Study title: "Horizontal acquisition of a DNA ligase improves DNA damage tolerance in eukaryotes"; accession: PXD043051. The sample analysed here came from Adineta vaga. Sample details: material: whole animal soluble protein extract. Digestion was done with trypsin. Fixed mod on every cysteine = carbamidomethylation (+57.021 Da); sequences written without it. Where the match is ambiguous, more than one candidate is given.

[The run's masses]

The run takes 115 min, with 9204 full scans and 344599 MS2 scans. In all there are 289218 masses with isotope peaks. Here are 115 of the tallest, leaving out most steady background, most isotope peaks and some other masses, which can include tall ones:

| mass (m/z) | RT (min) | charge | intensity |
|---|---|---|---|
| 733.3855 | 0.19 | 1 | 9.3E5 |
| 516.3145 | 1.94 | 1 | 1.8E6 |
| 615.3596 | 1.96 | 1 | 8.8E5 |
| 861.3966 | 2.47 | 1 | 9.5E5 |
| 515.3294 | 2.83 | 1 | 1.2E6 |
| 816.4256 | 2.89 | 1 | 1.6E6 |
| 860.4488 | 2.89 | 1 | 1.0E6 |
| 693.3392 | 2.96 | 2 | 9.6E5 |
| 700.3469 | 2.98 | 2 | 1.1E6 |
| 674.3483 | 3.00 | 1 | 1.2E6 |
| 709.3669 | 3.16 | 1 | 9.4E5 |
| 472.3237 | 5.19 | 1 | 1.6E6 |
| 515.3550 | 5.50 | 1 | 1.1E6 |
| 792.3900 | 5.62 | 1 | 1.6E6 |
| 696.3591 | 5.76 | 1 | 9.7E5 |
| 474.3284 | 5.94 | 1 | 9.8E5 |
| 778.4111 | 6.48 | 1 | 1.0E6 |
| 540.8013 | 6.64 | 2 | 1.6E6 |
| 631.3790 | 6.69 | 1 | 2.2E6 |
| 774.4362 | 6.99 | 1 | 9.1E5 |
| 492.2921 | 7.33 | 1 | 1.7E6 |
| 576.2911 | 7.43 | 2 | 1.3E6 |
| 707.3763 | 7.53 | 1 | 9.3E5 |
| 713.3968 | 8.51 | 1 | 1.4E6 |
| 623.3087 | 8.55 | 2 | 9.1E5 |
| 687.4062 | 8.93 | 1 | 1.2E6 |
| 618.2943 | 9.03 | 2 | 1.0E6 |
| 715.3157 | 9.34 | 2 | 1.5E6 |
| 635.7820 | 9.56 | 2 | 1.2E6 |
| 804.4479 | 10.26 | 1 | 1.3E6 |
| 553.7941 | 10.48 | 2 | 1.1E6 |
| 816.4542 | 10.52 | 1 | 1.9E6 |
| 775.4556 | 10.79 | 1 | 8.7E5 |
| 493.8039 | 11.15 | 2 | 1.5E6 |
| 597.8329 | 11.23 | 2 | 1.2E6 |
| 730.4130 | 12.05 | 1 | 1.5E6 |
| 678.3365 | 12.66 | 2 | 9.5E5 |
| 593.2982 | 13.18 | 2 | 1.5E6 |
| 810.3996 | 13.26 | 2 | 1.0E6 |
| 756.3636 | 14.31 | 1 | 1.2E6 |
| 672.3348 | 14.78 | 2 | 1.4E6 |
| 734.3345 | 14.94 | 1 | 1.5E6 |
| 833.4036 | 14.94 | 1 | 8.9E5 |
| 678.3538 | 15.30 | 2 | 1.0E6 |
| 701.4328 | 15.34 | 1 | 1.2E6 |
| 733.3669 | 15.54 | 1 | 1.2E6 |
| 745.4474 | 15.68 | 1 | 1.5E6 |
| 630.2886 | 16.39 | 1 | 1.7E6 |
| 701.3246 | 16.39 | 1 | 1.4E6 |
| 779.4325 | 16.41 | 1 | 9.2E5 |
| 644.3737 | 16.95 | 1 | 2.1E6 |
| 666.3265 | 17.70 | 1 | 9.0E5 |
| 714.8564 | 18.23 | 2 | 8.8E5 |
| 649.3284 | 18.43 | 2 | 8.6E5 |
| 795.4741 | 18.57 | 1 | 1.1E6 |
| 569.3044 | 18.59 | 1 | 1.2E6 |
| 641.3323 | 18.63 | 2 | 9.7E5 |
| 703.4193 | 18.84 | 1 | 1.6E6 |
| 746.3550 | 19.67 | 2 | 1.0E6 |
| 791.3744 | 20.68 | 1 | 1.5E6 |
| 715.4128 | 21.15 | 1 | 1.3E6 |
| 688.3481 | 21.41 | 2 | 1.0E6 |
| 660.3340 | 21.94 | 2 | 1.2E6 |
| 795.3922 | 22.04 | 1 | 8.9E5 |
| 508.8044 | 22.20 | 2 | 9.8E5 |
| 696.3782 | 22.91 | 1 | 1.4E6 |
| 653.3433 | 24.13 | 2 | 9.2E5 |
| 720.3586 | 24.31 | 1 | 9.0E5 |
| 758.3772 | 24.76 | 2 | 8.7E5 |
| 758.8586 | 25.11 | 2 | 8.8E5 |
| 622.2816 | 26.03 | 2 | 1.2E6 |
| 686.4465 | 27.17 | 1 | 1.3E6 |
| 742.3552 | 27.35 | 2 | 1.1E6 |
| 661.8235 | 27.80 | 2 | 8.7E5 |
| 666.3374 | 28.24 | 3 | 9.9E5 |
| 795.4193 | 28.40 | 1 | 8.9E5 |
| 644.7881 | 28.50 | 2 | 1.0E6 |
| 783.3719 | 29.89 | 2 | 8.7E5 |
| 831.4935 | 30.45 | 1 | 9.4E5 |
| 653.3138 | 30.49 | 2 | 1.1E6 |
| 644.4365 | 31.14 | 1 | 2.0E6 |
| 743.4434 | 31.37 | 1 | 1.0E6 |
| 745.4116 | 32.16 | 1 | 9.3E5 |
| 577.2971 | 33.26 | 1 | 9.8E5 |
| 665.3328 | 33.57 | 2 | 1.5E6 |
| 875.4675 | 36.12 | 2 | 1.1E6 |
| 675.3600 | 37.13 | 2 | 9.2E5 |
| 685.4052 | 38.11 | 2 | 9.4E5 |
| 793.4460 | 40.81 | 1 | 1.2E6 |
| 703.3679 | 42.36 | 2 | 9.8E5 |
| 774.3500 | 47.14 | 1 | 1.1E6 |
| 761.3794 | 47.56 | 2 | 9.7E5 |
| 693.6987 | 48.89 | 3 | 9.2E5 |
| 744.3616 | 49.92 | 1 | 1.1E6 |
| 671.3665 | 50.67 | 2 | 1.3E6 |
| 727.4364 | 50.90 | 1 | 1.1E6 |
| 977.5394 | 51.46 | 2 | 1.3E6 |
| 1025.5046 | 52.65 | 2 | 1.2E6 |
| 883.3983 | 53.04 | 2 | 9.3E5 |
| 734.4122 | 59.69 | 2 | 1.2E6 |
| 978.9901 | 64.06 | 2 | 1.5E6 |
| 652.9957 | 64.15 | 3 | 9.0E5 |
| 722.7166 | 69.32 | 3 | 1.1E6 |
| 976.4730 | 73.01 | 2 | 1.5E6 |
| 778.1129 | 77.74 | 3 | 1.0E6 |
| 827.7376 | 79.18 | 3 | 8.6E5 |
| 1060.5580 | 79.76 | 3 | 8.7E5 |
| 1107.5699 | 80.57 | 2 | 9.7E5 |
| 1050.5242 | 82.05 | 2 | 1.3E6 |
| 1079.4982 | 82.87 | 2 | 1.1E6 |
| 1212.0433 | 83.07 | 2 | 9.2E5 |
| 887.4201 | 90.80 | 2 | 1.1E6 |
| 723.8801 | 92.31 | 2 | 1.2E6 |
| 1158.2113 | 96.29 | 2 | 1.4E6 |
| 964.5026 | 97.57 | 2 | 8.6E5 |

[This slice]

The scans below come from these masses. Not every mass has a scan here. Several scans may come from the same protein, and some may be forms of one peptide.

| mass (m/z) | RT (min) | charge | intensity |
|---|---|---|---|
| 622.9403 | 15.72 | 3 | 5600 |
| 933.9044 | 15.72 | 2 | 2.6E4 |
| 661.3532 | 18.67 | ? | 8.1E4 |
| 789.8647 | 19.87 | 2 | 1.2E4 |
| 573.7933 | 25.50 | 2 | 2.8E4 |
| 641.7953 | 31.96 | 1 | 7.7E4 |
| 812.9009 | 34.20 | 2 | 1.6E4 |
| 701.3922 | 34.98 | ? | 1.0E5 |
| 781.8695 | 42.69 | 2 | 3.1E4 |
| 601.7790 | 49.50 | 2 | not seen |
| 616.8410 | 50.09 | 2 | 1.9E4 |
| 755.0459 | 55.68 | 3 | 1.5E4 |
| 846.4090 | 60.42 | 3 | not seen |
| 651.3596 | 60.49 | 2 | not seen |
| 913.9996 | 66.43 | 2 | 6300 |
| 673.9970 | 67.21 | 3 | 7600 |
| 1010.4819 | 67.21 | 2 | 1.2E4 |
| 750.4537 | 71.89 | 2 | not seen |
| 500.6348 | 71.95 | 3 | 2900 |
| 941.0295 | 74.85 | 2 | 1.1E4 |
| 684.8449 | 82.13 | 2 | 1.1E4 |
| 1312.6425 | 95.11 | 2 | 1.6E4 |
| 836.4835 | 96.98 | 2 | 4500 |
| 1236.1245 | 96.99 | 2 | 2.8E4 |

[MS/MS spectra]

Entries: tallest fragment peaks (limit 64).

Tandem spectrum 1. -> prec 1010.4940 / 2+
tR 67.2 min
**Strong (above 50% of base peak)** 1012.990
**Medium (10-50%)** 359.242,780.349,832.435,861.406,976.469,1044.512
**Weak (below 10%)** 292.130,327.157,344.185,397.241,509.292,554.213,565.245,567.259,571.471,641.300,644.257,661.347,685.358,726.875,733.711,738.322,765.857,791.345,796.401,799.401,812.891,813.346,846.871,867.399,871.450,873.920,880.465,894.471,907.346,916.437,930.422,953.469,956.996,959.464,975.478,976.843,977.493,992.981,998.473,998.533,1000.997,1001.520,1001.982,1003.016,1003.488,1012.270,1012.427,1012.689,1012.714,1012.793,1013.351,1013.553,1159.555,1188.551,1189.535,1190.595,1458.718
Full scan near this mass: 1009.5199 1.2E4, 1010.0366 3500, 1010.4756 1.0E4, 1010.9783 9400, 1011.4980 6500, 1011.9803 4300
What it could be:
- AVEEYLRDPDFNPDAIR (prob. 90%)
Identified fragments: {"y3": 359.242, "y6": 685.358, "y13^2": 796.401, "y7": 832.435, "y15-18^2": 916.437, "y8-17": 930.422, "b8-17": 959.464, "b8": 976.469, "precursor-17^2": 1001.982, "y9": 1044.512, "y10": 1159.555, "b10": 1188.551}

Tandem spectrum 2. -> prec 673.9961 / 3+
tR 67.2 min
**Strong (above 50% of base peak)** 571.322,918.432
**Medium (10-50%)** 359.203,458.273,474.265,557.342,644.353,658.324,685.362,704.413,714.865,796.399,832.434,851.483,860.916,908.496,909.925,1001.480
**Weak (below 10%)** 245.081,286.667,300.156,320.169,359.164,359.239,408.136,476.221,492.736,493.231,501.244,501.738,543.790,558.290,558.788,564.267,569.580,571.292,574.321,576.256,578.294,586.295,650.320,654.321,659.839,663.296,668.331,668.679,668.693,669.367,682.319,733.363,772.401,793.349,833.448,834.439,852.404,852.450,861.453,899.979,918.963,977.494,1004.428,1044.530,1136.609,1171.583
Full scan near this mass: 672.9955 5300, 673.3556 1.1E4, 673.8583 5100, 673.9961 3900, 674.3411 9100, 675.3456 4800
The same neutral mass as scan 1, in a different charge state and at about the same time. Shared peaks include that scan's y3, y6, y7, y9 and y13^2.
What it could be:
- AVEEYLRDPDFNPDAIR (prob. 99%)
Identified fragments: {"b3": 300.156, "y3": 359.239, "y4": 474.265, "y5": 571.322, "y16^3": 650.320, "y11^2": 658.324, "precursor-17^3": 668.331, "y6": 685.362, "y12^2": 714.865, "y13^2": 796.399, "y7": 832.434, "a7": 833.448, "y14-17^2": 852.404, "y14^2": 860.916, "b7": 861.453, "y9": 1044.530}

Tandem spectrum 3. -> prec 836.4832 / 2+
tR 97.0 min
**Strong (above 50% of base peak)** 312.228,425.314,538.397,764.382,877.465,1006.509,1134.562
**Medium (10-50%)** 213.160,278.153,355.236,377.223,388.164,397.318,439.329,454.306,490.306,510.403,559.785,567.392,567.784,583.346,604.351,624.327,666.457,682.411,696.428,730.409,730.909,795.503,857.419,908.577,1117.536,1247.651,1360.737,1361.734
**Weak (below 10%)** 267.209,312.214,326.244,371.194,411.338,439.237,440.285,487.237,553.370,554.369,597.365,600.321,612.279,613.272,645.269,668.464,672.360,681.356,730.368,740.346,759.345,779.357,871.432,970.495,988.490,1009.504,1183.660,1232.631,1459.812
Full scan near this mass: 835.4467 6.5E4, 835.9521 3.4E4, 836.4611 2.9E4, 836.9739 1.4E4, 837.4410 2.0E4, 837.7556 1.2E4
What it could be:
- IVVLLQEICNLVMK (prob. 99%)
Identified fragments: {"b2": 213.160, "y2": 278.153, "b3": 312.228, "internal VLL": 326.244, "internal LLQ": 355.236, "internal LQE": 371.194, "y3": 377.223, "internal ICN": 388.164, "a4": 397.318, "b4": 425.314, "y7^2": 439.237, "internal VLLQ": 454.306, "internal CNLV": 487.237, "y4": 490.306, "a5": 510.403, "b5": 538.397, "y9^2": 567.784, "y5": 604.351, "y10^2": 624.327, "b6": 666.457, "y11-17^2": 672.360, "y12^2": 730.409, "y12^2 isotope": 730.909, "y6": 764.382, "b7": 795.503, "y7": 877.465, "b8": 908.577, "y8-18": 988.490, "y8": 1006.509, "y9-17": 1117.536, "y9": 1134.562, "y10": 1247.651, "y11": 1360.737, "y11 isotope": 1361.734, "y12": 1459.812}

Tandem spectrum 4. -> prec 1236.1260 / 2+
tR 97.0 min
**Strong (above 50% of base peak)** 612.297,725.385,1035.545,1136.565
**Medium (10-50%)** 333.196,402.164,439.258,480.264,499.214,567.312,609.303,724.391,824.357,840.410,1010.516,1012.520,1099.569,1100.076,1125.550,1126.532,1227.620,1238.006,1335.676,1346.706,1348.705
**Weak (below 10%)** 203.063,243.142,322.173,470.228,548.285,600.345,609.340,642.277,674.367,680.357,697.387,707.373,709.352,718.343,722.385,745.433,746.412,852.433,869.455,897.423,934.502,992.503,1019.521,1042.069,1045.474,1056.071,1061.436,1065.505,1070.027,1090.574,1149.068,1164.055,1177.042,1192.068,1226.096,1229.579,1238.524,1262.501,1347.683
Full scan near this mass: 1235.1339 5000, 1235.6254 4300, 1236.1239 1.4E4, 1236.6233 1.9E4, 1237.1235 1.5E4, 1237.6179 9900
What it could be:
- DSAQPLLDGLDPLPSTEIEFWK (prob. 99%)
Identified fragments: {"b2": 203.063, "y2": 333.196, "b4": 402.164, "internal PLLD": 439.258, "y3": 480.264, "b5": 499.214, "y4": 609.303, "b6": 612.297, "a7": 697.387, "b7-18": 707.373, "y5": 722.385, "b7": 725.385, "b8": 840.410, "b9": 897.423, "b10-18": 992.503, "b10": 1010.516, "y18^2": 1035.545, "y19-18^2": 1090.574, "y19^2": 1099.569, "y19^2 isotope": 1100.076, "b11": 1125.550, "y9": 1136.565, "precursor-17^2": 1227.620, "b13": 1335.676, "y11": 1346.706}

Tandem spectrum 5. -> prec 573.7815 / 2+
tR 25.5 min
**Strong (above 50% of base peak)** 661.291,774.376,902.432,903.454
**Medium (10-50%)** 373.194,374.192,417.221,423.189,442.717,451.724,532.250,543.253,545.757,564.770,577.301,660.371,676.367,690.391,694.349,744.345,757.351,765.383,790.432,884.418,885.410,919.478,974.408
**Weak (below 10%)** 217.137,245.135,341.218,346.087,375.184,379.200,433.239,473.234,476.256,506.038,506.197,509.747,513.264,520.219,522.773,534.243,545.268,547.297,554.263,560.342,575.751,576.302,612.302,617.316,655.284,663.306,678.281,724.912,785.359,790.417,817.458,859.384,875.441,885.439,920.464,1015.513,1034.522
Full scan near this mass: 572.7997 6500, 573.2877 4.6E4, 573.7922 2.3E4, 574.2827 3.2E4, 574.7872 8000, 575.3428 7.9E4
What it could be:
- MIQIEDQNR (prob. 99%)
Identified fragments: {"a2": 217.137, "b2": 245.135, "b3": 373.194, "y3": 417.221, "y7-18^2": 442.717, "y7^2": 451.724, "y4": 532.250, "precursor-18^2": 564.770, "y5": 661.291, "y6-17": 757.351, "y6": 774.376, "y7-18": 884.418, "y7-17": 885.410, "y7": 902.432, "y8": 1015.513}

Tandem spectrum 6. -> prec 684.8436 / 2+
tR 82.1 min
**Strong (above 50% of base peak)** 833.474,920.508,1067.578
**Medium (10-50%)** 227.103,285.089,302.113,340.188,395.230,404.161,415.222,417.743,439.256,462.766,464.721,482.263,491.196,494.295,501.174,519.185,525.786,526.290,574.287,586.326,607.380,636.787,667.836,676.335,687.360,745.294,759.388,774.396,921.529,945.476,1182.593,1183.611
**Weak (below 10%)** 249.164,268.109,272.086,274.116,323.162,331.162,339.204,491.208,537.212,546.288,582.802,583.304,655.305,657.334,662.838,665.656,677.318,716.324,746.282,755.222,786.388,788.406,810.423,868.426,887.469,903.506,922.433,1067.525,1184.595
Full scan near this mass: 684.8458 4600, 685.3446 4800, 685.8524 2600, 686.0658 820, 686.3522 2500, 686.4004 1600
What it could be:
- WDFSPELVFTK (prob. 99%)
Identified fragments: {"internal PE": 227.103, "a2": 274.116, "b2": 302.113, "internal PEL": 340.188, "y3": 395.230, "internal PELV": 439.256, "y4": 494.295, "y10-18^2": 582.802, "y10-18^2 isotope": 583.304, "internal PELVF": 586.326, "y5": 607.380, "precursor-17^2": 676.335, "y7": 833.474, "y8": 920.508, "y9": 1067.578, "y10": 1182.593}

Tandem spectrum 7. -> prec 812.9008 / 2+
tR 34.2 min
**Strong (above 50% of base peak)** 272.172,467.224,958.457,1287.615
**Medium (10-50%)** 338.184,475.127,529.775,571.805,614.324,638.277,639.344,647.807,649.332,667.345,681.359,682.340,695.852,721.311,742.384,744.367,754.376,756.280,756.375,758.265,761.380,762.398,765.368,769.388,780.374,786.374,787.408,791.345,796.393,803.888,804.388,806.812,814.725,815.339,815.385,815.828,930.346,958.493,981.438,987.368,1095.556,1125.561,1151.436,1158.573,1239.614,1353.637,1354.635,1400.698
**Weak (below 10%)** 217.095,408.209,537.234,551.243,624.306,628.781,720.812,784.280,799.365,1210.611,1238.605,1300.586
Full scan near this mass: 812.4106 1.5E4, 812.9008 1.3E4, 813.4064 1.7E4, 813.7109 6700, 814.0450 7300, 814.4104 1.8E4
What it could be:
- SHLESISEQLNDPR (prob. 99%)
Identified fragments: {"y2": 272.172, "b3": 338.184, "b4": 467.224, "y5": 614.324, "a6": 639.344, "b6-18": 649.332, "b6": 667.345, "y6": 742.384, "b7": 754.376, "y13^2": 769.388, "precursor-18^2": 803.888, "precursor-17^2": 804.388, "y8": 958.457, "y10": 1158.573, "a11": 1210.611, "b11": 1238.605, "y11": 1287.615, "b12": 1353.637, "b12 isotope": 1354.635, "y12": 1400.698}

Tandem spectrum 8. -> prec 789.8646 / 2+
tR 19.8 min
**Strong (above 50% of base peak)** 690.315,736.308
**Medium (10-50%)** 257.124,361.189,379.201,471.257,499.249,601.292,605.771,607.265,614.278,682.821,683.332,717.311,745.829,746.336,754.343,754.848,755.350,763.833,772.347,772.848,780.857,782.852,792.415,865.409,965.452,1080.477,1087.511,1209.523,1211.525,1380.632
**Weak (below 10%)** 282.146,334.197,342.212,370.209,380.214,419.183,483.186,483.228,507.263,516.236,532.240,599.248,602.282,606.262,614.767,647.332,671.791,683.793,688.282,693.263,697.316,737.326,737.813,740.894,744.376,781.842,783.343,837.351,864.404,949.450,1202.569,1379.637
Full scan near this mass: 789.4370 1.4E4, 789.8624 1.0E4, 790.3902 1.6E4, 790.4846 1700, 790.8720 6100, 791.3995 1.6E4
What it could be:
- AQGIEDTKENCWK (prob. 99%)
Identified fragments: {"b3": 257.124, "a4": 342.212, "b4": 370.209, "a5": 471.257, "y7^2": 483.228, "b5": 499.249, "y4": 607.265, "b6": 614.278, "b11-18^2": 614.767, "y11^2": 690.315, "b7-18": 697.316, "y5": 736.308, "y12-17^2": 745.829, "y12-17^2 isotope": 746.336, "y12^2": 754.343, "y12^2 isotope": 754.848, "y12^2 2nd isotope": 755.350, "precursor-18^2": 780.857, "y6": 864.404, "y7": 965.452, "y8": 1080.477, "y9": 1209.523, "y11": 1379.637, "y11 isotope": 1380.632}

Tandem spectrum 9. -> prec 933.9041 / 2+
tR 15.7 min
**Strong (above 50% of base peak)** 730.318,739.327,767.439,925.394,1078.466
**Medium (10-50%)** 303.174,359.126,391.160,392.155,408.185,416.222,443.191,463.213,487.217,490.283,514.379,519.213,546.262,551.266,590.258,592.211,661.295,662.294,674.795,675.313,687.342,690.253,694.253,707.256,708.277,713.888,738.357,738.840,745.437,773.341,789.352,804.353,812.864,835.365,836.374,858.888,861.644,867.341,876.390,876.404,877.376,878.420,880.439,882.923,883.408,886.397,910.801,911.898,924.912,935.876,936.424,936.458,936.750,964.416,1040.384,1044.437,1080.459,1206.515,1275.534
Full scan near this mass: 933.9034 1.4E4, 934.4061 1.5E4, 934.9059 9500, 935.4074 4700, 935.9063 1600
What it could be:
- DQFQAAQNEKDECQR (prob. 99%)
Identified fragments: {"y2": 303.174, "b3": 391.160, "internal AQNE": 443.191, "y3": 463.213, "internal NEKD": 487.217, "b4": 519.213, "b5": 590.258, "b6": 661.295, "y11^2": 674.795, "y5-17": 690.253, "y12-17^2": 730.318, "y12^2": 738.840, "b7": 789.352, "y6": 835.365, "y14^2": 876.390, "precursor-18^2": 924.912, "precursor-17^2": 925.394, "y7": 964.416, "y8": 1078.466, "y9": 1206.515}

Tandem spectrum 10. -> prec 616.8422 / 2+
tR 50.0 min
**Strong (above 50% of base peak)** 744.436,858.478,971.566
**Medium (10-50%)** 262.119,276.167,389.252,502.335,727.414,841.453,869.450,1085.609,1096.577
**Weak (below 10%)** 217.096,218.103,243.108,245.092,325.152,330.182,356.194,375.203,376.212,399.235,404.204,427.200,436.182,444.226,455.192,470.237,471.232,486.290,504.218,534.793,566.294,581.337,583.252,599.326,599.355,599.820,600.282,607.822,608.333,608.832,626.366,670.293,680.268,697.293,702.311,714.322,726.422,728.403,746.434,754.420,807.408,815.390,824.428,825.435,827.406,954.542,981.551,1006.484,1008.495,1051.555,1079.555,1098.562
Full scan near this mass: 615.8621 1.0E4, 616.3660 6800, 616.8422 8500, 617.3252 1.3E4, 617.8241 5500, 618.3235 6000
What it could be:
- FNLNQNLITR (prob. 99%)
Identified fragments: {"internal NQ": 243.108, "b2-17": 245.092, "b2": 262.119, "y2": 276.167, "internal LNQ": 356.194, "b3": 375.203, "y3": 389.252, "internal NLNQ": 470.237, "b4-18": 471.232, "y8^2": 486.290, "y4": 502.335, "y9-17^2": 534.793, "y5-17": 599.355, "b5-17": 600.282, "precursor-17^2": 608.333, "b6-17": 714.322, "y6-18": 726.422, "y6-17": 727.414, "y6": 744.436, "b7-17": 827.406, "y7-17": 841.453, "y7": 858.478, "y8-17": 954.542, "y8": 971.566, "y9": 1085.609}

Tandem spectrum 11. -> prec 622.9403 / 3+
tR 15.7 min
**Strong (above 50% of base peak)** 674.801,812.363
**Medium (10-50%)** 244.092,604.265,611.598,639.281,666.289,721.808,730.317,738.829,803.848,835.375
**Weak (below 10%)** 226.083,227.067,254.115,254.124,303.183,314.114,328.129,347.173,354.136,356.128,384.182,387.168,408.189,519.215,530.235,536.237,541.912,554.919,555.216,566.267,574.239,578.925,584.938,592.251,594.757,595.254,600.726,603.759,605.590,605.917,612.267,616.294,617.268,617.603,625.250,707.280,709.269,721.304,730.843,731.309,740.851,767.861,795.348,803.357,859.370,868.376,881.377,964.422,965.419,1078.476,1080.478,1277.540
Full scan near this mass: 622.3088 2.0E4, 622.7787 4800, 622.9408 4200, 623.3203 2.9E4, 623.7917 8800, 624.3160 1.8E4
Same neutral mass as scan 9, at another charge and at about the same time. The peaks in common include scan 9's b4, y2, y6, y7, y8, y11^2 and y12^2.
What it could be:
- DQFQAAQNEKDECQR (prob. 99%)
Identified fragments: {"b2-18": 226.083, "b2-17": 227.067, "b2": 244.092, "y2": 303.183, "internal FQA": 347.173, "y5^2": 354.136, "b4": 519.215, "y13^3": 541.912, "y4-18": 574.239, "y4": 592.251, "y9-18^2": 594.757, "y9-17^2": 595.254, "y9^2": 603.759, "y9^2 isotope": 604.265, "precursor-17^3": 617.268, "precursor-17^3 isotope": 617.603, "y10^2": 639.281, "y11-17^2": 666.289, "y11^2": 674.801, "y5": 707.280, "y12-17^2": 730.317, "y12^2": 738.829, "y13-18^2": 803.357, "y13-17^2": 803.848, "y13^2": 812.363, "y6": 835.375, "y7": 964.422, "y8": 1078.476, "y10": 1277.540}

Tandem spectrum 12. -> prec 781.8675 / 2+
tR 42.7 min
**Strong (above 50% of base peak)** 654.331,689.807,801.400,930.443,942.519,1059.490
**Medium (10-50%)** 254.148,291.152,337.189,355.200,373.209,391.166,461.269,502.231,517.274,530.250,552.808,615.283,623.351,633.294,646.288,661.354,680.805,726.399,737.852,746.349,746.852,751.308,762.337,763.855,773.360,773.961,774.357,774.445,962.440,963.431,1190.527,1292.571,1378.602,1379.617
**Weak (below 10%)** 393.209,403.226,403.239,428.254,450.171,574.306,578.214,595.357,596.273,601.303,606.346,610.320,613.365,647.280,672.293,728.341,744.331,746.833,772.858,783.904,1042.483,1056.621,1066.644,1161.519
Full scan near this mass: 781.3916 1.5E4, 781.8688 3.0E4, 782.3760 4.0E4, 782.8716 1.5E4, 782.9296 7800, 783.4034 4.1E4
What it could be:
- ALSTMEEFHNLDR (prob. 99%)
Identified fragments: {"b3-18": 254.148, "b4-18": 355.200, "b4": 373.209, "y3": 403.226, "y4": 517.274, "y8^2": 530.250, "b6-18": 615.283, "b6": 633.294, "y10^2": 646.288, "y5": 654.331, "y11-18^2": 680.805, "y11^2": 689.807, "b7-18": 744.331, "y12^2": 746.349, "y12^2 isotope": 746.852, "b7": 762.337, "precursor-18^2": 772.858, "precursor-17^2": 773.360, "y6": 801.400, "y7": 930.443, "y8": 1059.490, "y9": 1190.527, "y11": 1378.602, "y11 isotope": 1379.617}

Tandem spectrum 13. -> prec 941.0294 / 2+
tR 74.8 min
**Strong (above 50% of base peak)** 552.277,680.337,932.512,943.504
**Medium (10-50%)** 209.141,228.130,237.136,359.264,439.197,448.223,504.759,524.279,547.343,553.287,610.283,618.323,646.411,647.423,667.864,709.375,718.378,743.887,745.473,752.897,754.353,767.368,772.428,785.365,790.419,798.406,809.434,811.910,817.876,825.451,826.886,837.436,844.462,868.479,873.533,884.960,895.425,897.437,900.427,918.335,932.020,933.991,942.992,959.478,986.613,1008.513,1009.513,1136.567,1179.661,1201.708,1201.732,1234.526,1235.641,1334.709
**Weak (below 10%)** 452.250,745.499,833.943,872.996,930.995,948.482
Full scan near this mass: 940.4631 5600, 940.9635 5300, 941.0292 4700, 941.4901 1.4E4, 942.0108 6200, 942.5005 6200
What it could be:
- HVSDLQSQLQVVTSLVK (prob. 99%)
Identified fragments: {"a2": 209.141, "b2": 237.136, "y3": 359.264, "b4": 439.197, "b8^2": 448.223, "b9^2": 504.759, "a5": 524.279, "y5": 547.343, "b5": 552.277, "b11^2": 618.323, "y6": 646.411, "b12^2": 667.864, "b6": 680.337, "b13-18^2": 709.375, "b13^2": 718.378, "y7": 745.473, "b14-18^2": 752.897, "b7": 767.368, "b15-18^2": 809.434, "y8": 873.533, "b8": 895.425, "precursor-18^2": 932.020, "precursor-17^2": 932.512, "y9": 986.613, "b9": 1008.513, "b10": 1136.567, "y11": 1201.708, "b11": 1235.641, "b12": 1334.709}

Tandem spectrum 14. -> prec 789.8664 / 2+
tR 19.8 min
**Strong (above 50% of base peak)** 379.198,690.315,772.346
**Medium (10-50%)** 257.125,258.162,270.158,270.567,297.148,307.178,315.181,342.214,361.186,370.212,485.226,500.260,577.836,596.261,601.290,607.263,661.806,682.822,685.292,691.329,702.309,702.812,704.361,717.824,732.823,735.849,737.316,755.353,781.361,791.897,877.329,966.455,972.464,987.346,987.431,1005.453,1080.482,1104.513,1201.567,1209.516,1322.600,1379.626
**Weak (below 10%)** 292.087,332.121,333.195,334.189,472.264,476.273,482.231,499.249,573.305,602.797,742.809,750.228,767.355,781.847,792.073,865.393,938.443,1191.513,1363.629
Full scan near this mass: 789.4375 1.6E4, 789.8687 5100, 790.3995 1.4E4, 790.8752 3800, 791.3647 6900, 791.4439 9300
The same precursor as scan 8 and at about the same time. The peaks in common include scan 8's b3, b4, b5, y4, y8, y9, y11 and y11^2.
What it could be:
- AQGIEDTKENCWK (prob. 99%)
Identified fragments: {"b3": 257.125, "y2-18": 315.181, "y2": 333.195, "a4": 342.214, "b4": 370.212, "b5-17": 482.231, "b5": 499.249, "b6-18": 596.261, "y4": 607.263, "y10^2": 661.806, "y11^2": 690.315, "precursor-17^2": 781.361, "b9": 972.464, "y8": 1080.482, "y9-18": 1191.513, "y9": 1209.516, "y10": 1322.600, "y11": 1379.626}

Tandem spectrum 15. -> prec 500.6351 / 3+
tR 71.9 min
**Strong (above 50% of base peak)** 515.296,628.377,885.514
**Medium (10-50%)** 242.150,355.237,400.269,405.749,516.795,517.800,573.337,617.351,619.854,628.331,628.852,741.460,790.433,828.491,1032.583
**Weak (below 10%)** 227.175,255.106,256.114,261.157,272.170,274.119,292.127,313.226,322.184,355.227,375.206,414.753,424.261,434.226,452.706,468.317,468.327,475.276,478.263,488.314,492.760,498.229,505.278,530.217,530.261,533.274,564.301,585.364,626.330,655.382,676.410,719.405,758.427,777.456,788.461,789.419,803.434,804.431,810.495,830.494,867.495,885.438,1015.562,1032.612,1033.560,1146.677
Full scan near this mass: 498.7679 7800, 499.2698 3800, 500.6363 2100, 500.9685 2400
What it could be:
- LIQIFGSLLDRPK (prob. 99%)
Identified fragments: {"b2": 227.175, "internal IQ": 242.150, "internal FGS-18": 274.119, "internal FGS": 292.127, "b3": 355.237, "y3": 400.269, "y7-18^2": 405.749, "y7^2": 414.753, "b4": 468.317, "y4": 515.296, "y9^2": 516.795, "y10^2": 573.337, "y5": 628.377, "y11-17^2": 628.852, "b6-17": 655.382, "y6": 741.460, "y7": 828.491, "y8-18": 867.495, "y8": 885.514, "y9-17": 1015.562, "y9": 1032.583}

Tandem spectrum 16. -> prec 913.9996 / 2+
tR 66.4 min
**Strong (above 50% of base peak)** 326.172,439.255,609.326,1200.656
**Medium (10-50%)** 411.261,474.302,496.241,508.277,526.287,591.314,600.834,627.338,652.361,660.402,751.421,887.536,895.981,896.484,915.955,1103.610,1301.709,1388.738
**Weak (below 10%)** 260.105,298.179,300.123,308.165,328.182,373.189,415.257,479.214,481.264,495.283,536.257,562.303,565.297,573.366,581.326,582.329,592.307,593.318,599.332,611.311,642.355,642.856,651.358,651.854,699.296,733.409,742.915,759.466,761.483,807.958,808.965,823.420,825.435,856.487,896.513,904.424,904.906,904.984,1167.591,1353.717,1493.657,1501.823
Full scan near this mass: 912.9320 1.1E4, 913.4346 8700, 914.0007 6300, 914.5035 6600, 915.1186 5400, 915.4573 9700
What it could be:
- [Gln->pyro-Glu]-QTLLSTVKKWSFMFK (prob. 90%)
Identified fragments: {"a3": 298.179, "b3-18": 308.165, "b3": 326.172, "a4": 411.261, "internal TLLS": 415.257, "b4": 439.255, "b5-18": 508.277, "b5": 526.287, "y9^2": 600.834, "b6-18": 609.326, "b6": 627.338, "y10-18^2": 642.355, "y10-18^2 isotope": 642.856, "y10^2": 651.358, "y10^2 isotope": 651.854, "y10^2 2nd isotope": 652.361, "y12^2": 751.421, "y13^2": 807.958, "precursor-18^2": 904.984, "y9": 1200.656, "y10": 1301.709, "y11": 1388.738, "y12": 1501.823}

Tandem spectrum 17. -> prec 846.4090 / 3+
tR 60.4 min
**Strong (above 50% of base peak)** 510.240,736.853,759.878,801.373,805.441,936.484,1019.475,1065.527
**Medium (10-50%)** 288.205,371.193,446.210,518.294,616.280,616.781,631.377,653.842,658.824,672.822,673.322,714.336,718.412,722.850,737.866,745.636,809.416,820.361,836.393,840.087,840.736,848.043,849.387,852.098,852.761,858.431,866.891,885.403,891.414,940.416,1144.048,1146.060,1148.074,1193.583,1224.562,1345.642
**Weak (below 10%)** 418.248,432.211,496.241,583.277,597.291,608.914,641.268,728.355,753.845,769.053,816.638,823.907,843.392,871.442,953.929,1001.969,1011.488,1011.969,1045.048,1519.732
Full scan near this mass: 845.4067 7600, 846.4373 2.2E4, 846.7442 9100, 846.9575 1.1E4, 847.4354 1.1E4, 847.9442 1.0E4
What it could be:
- HLPLENYQPDIQEMSSLTEIR, carrying an aluminium ion in place of three protons (+23.958 Da) at an undetermined site (prob. 90%)
Identified fragments: {"y2": 288.205, "internal IQE": 371.193, "b7^2": 446.210, "b8^2": 510.240, "y4": 518.294, "internal PDIQE": 583.277, "y10^2": 597.291, "b10^2": 616.280, "b10^2 isotope": 616.781, "y5": 631.377, "y11^2": 653.842, "b11^2": 672.822, "b11^2 isotope": 673.322, "y6": 718.412, "b12^2": 736.853, "y13^2": 759.878, "b13^2": 801.373, "y7": 805.441, "y14^2": 823.907, "precursor-17^3": 840.736, "b14^2": 866.891, "b7": 891.414, "y8": 936.484, "b16^2": 953.929, "b17-17^2": 1001.969, "b8": 1019.475, "y9": 1065.527, "y19^2": 1144.048, "y10": 1193.583}

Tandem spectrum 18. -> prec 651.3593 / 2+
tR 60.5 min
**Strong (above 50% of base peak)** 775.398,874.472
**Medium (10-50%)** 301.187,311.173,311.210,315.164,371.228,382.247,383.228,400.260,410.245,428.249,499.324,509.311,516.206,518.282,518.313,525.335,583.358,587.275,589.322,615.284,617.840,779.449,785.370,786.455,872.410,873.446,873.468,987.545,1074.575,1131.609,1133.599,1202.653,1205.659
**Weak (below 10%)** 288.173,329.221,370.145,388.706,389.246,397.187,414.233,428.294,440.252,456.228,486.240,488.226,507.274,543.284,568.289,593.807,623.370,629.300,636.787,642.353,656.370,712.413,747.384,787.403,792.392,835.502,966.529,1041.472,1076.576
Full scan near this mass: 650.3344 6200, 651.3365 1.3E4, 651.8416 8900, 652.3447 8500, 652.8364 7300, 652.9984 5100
What it could be:
- VAGSLVWAEELK (prob. 99%)
Identified fragments: {"b4": 315.164, "y3-18": 371.228, "y3": 389.246, "b5-18": 410.245, "b5": 428.249, "b6-18": 509.311, "internal WAEE": 516.206, "y4": 518.282, "y5": 589.322, "precursor-18^2": 642.353, "y6": 775.398, "y7": 874.472, "y8": 987.545, "y9": 1074.575, "y10": 1131.609, "y11": 1202.653}

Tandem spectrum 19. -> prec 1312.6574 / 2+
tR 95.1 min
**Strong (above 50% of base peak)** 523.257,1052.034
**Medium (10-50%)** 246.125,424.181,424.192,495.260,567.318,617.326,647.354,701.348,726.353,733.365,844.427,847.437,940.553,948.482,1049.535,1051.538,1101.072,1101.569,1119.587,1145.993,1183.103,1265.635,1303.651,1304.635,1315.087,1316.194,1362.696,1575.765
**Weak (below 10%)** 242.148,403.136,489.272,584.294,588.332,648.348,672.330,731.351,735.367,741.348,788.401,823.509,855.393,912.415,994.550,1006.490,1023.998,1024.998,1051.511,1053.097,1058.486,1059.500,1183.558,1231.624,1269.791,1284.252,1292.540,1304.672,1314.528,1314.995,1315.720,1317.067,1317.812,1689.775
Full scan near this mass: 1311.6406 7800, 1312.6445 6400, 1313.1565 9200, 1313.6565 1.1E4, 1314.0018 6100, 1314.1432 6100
What it could be:
- YPYVPNLTTPVDFLNDQSWGGIK (prob. 90%)
Identified fragments: {"b3": 424.192, "a4": 495.260, "b4": 523.257, "y6": 647.354, "y13-17^2": 731.351, "y14^2": 788.401, "b7": 847.437, "b8": 948.482, "b9": 1049.535, "y19^2": 1051.538, "y20^2": 1101.072, "y20^2 isotope": 1101.569, "precursor-18^2": 1303.651}

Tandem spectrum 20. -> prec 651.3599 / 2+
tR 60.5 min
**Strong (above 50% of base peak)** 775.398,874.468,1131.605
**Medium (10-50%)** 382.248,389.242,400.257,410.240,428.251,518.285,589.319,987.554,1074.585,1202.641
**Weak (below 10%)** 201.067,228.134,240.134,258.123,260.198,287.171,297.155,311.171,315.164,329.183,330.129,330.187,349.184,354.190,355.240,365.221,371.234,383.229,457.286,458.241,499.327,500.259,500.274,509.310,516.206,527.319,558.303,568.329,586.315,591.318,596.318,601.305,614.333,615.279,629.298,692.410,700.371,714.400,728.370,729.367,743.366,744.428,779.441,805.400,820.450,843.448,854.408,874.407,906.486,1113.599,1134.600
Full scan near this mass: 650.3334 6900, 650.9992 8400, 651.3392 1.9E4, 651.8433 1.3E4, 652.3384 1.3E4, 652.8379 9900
Same precursor as scan 18 and at about the same time. Shared peaks include scan 18's y4, y5, y6, y7, y8, y9, y10 and y11.
What it could be:
- VAGSLVWAEELK (prob. 99%)
Identified fragments: {"b3": 228.134, "internal WA": 258.123, "y2": 260.198, "a4": 287.171, "b4-18": 297.155, "b4": 315.164, "internal AGSL": 329.183, "internal AEE": 330.129, "y3": 389.242, "a5": 400.257, "b5-18": 410.240, "b5": 428.251, "a6": 499.327, "y4-18": 500.274, "b6-18": 509.310, "internal WAEE": 516.206, "y4": 518.285, "b6": 527.319, "y5": 589.319, "y6": 775.398, "y7": 874.468, "y8": 987.554, "y9": 1074.585, "y10-18": 1113.599, "y10": 1131.605, "y11": 1202.641}

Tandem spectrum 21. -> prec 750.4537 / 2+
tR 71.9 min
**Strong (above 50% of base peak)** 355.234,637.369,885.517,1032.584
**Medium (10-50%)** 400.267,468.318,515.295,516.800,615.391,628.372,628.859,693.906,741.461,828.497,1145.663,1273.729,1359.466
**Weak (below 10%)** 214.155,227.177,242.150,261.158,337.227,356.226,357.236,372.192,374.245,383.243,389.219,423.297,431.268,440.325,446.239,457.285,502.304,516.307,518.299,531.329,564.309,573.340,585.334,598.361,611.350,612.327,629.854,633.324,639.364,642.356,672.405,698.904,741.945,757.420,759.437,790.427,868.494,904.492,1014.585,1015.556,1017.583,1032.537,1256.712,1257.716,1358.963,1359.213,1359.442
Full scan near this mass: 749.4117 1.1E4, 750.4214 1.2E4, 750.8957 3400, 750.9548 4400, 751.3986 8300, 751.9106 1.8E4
The same neutral mass as scan 15, at another charge and at about the same time. Recurring here: scan 15's y4, y5, y6, y7, y8, y9, y9^2 and y10^2.
What it could be:
- LIQIFGSLLDRPK (prob. 99%)
Identified fragments: {"internal IQ-28": 214.155, "b2": 227.177, "internal IQ": 242.150, "internal IF": 261.158, "b3-18": 337.227, "b3": 355.234, "y3-17": 383.243, "internal QIF": 389.219, "y3": 400.267, "a4": 440.325, "internal QIFG": 446.239, "b4": 468.318, "internal IQIF": 502.304, "y4": 515.295, "y9^2": 516.800, "y10^2": 573.340, "b5-17": 598.361, "y5-17": 611.350, "b5": 615.391, "y5": 628.372, "y11-17^2": 628.859, "y11^2": 637.369, "b6": 672.405, "y12^2": 693.906, "y6": 741.461, "precursor-17^2": 741.945, "b7": 759.437, "y7": 828.497, "y8-17": 868.494, "y8": 885.517, "y9-18": 1014.585, "y9-17": 1015.556, "y9": 1032.584, "y10": 1145.663, "y11": 1273.729}

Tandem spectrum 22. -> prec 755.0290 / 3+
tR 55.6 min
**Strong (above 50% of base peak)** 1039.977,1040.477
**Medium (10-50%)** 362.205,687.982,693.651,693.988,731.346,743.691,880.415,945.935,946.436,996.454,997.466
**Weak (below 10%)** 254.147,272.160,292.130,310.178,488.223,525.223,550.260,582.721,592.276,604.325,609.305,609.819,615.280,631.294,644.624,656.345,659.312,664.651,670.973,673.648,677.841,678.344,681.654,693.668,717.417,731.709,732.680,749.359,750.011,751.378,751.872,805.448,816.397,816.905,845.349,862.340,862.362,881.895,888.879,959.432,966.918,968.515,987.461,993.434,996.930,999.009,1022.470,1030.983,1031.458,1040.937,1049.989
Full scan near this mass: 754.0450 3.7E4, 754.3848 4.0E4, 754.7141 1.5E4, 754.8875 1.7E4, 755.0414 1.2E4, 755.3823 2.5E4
Compared with scan 12, the neutral mass is about 700.34 Da heavier. Shifted by that mass, divided by the ion's charge: that scan's y8^2 to 880.415 (y15^2 here), y10^2 to 996.454 (y17^2 here), y11^2 to 1039.977 (y18^2 here).
What it could be:
- ALSTMEEFHNLDRDIEGSAK (prob. 90%)
Identified fragments: {"b3-18": 254.147, "b3": 272.160, "y4": 362.205, "y6": 604.325, "y11^2": 609.305, "b6-18": 615.280, "y12^2": 677.841, "y12^2 isotope": 678.344, "y18^3": 693.651, "y18^3 isotope": 693.988, "y19^3": 731.346, "precursor-17^3": 749.359, "y13^2": 751.378, "y15^2": 880.415, "y16^2": 945.935, "y16^2 isotope": 946.436, "y17-18^2": 987.461, "y17^2": 996.454, "y18-18^2": 1030.983, "y18-17^2": 1031.458, "y18^2": 1039.977, "y18^2 isotope": 1040.477, "b19-18^2": 1049.989}

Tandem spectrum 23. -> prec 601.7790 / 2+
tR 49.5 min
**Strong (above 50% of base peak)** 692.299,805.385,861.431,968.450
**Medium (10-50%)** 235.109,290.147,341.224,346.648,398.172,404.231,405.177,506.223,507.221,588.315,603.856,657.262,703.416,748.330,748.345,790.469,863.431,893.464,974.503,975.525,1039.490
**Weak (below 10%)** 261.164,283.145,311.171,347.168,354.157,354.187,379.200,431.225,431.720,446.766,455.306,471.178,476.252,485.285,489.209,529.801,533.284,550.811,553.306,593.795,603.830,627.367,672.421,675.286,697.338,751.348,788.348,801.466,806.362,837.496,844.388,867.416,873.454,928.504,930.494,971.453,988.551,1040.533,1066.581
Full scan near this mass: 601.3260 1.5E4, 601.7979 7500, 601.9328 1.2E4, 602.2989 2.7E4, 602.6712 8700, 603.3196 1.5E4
What it could be:
- YAYLWTDDR (prob. 99%)
Identified fragments: {"b2": 235.109, "y2": 290.147, "y5^2": 346.648, "b3": 398.172, "y3": 405.177, "y4": 506.223, "y5-17": 675.286, "y5": 692.299, "b5": 697.338, "y6-17": 788.348, "y6": 805.385, "y7": 968.450, "y8": 1039.490}

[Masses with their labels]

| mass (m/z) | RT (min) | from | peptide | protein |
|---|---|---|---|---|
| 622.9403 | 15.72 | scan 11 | DQFQAAQNEKDECQR | a variant or close relative of AAA+ ATPase domain-containing protein (A0A815EEB3) |
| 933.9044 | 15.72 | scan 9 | DQFQAAQNEKDECQR | a variant or close relative of AAA+ ATPase domain-containing protein (A0A815EEB3) |
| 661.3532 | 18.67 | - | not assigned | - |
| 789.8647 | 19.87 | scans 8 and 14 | AQGIEDTKENCWK | a variant or close relative of AAA+ ATPase domain-containing protein (A0A815EEB3) |
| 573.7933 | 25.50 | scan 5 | MIQIEDQNR | a variant or close relative of AAA+ ATPase domain-containing protein (A0A815EEB3) |
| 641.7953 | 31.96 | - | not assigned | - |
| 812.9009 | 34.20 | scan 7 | SHLESISEQLNDPR | a variant or close relative of AAA+ ATPase domain-containing protein (A0A815EEB3) |
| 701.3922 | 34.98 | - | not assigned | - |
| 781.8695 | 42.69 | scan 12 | ALSTMEEFHNLDR | a variant or close relative of AAA+ ATPase domain-containing protein (A0A815EEB3) |
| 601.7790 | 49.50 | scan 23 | YAYLWTDDR | AAA+ ATPase domain-containing protein (A0A815EEB3) |
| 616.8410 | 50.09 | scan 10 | FNLNQNLITR | AAA+ ATPase domain-containing protein (A0A815EEB3) |
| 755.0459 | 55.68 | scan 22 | ALSTMEEFHNLDRDIEGSAK | a variant or close relative of AAA+ ATPase domain-containing protein (A0A815EEB3) |
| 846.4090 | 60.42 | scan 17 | HLPLENYQPDIQEMSSLTEIR + an aluminium ion in place of three protons (+23.958 Da) (site open) | AAA+ ATPase domain-containing protein (A0A815EEB3) |
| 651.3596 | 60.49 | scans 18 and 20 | VAGSLVWAEELK | AAA+ ATPase domain-containing protein (A0A815EEB3) |
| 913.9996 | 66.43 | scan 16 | [Gln->pyro-Glu]-QTLLSTVKKWSFMFK | a variant or close relative of AAA+ ATPase domain-containing protein (A0A815EEB3) |
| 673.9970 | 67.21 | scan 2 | AVEEYLRDPDFNPDAIR | a variant or close relative of AAA+ ATPase domain-containing protein (A0A815EEB3) |
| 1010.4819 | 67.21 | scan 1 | AVEEYLRDPDFNPDAIR | a variant or close relative of AAA+ ATPase domain-containing protein (A0A815EEB3) |
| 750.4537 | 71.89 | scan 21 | LIQIFGSLLDRPK | a variant or close relative of AAA+ ATPase domain-containing protein (A0A815EEB3) |
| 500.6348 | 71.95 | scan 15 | LIQIFGSLLDRPK | a variant or close relative of AAA+ ATPase domain-containing protein (A0A815EEB3) |
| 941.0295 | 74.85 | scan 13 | HVSDLQSQLQVVTSLVK | a variant or close relative of AAA+ ATPase domain-containing protein (A0A815EEB3) |
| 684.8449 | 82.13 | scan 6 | WDFSPELVFTK | a variant or close relative of AAA+ ATPase domain-containing protein (A0A815EEB3) |
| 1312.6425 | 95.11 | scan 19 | YPYVPNLTTPVDFLNDQSWGGIK | a variant or close relative of AAA+ ATPase domain-containing protein (A0A815EEB3) |
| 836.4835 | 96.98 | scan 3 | IVVLLQEICNLVMK | AAA+ ATPase domain-containing protein (A0A815EEB3) |
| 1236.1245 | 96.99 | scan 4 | DSAQPLLDGLDPLPSTEIEFWK | AAA+ ATPase domain-containing protein (A0A815EEB3) |

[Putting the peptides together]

- Scans 1, 2, 3, 4, 5, 6, 7, 8, 9, 10, 11, 12, 13, 14, 15, 16, 17, 18, 19, 20, 21, 22 and 23: 18 peptides of AAA+ ATPase domain-containing protein (EDS130_LOCUS31296, A0A815EEB3, Adineta ricciae) or of its close relatives.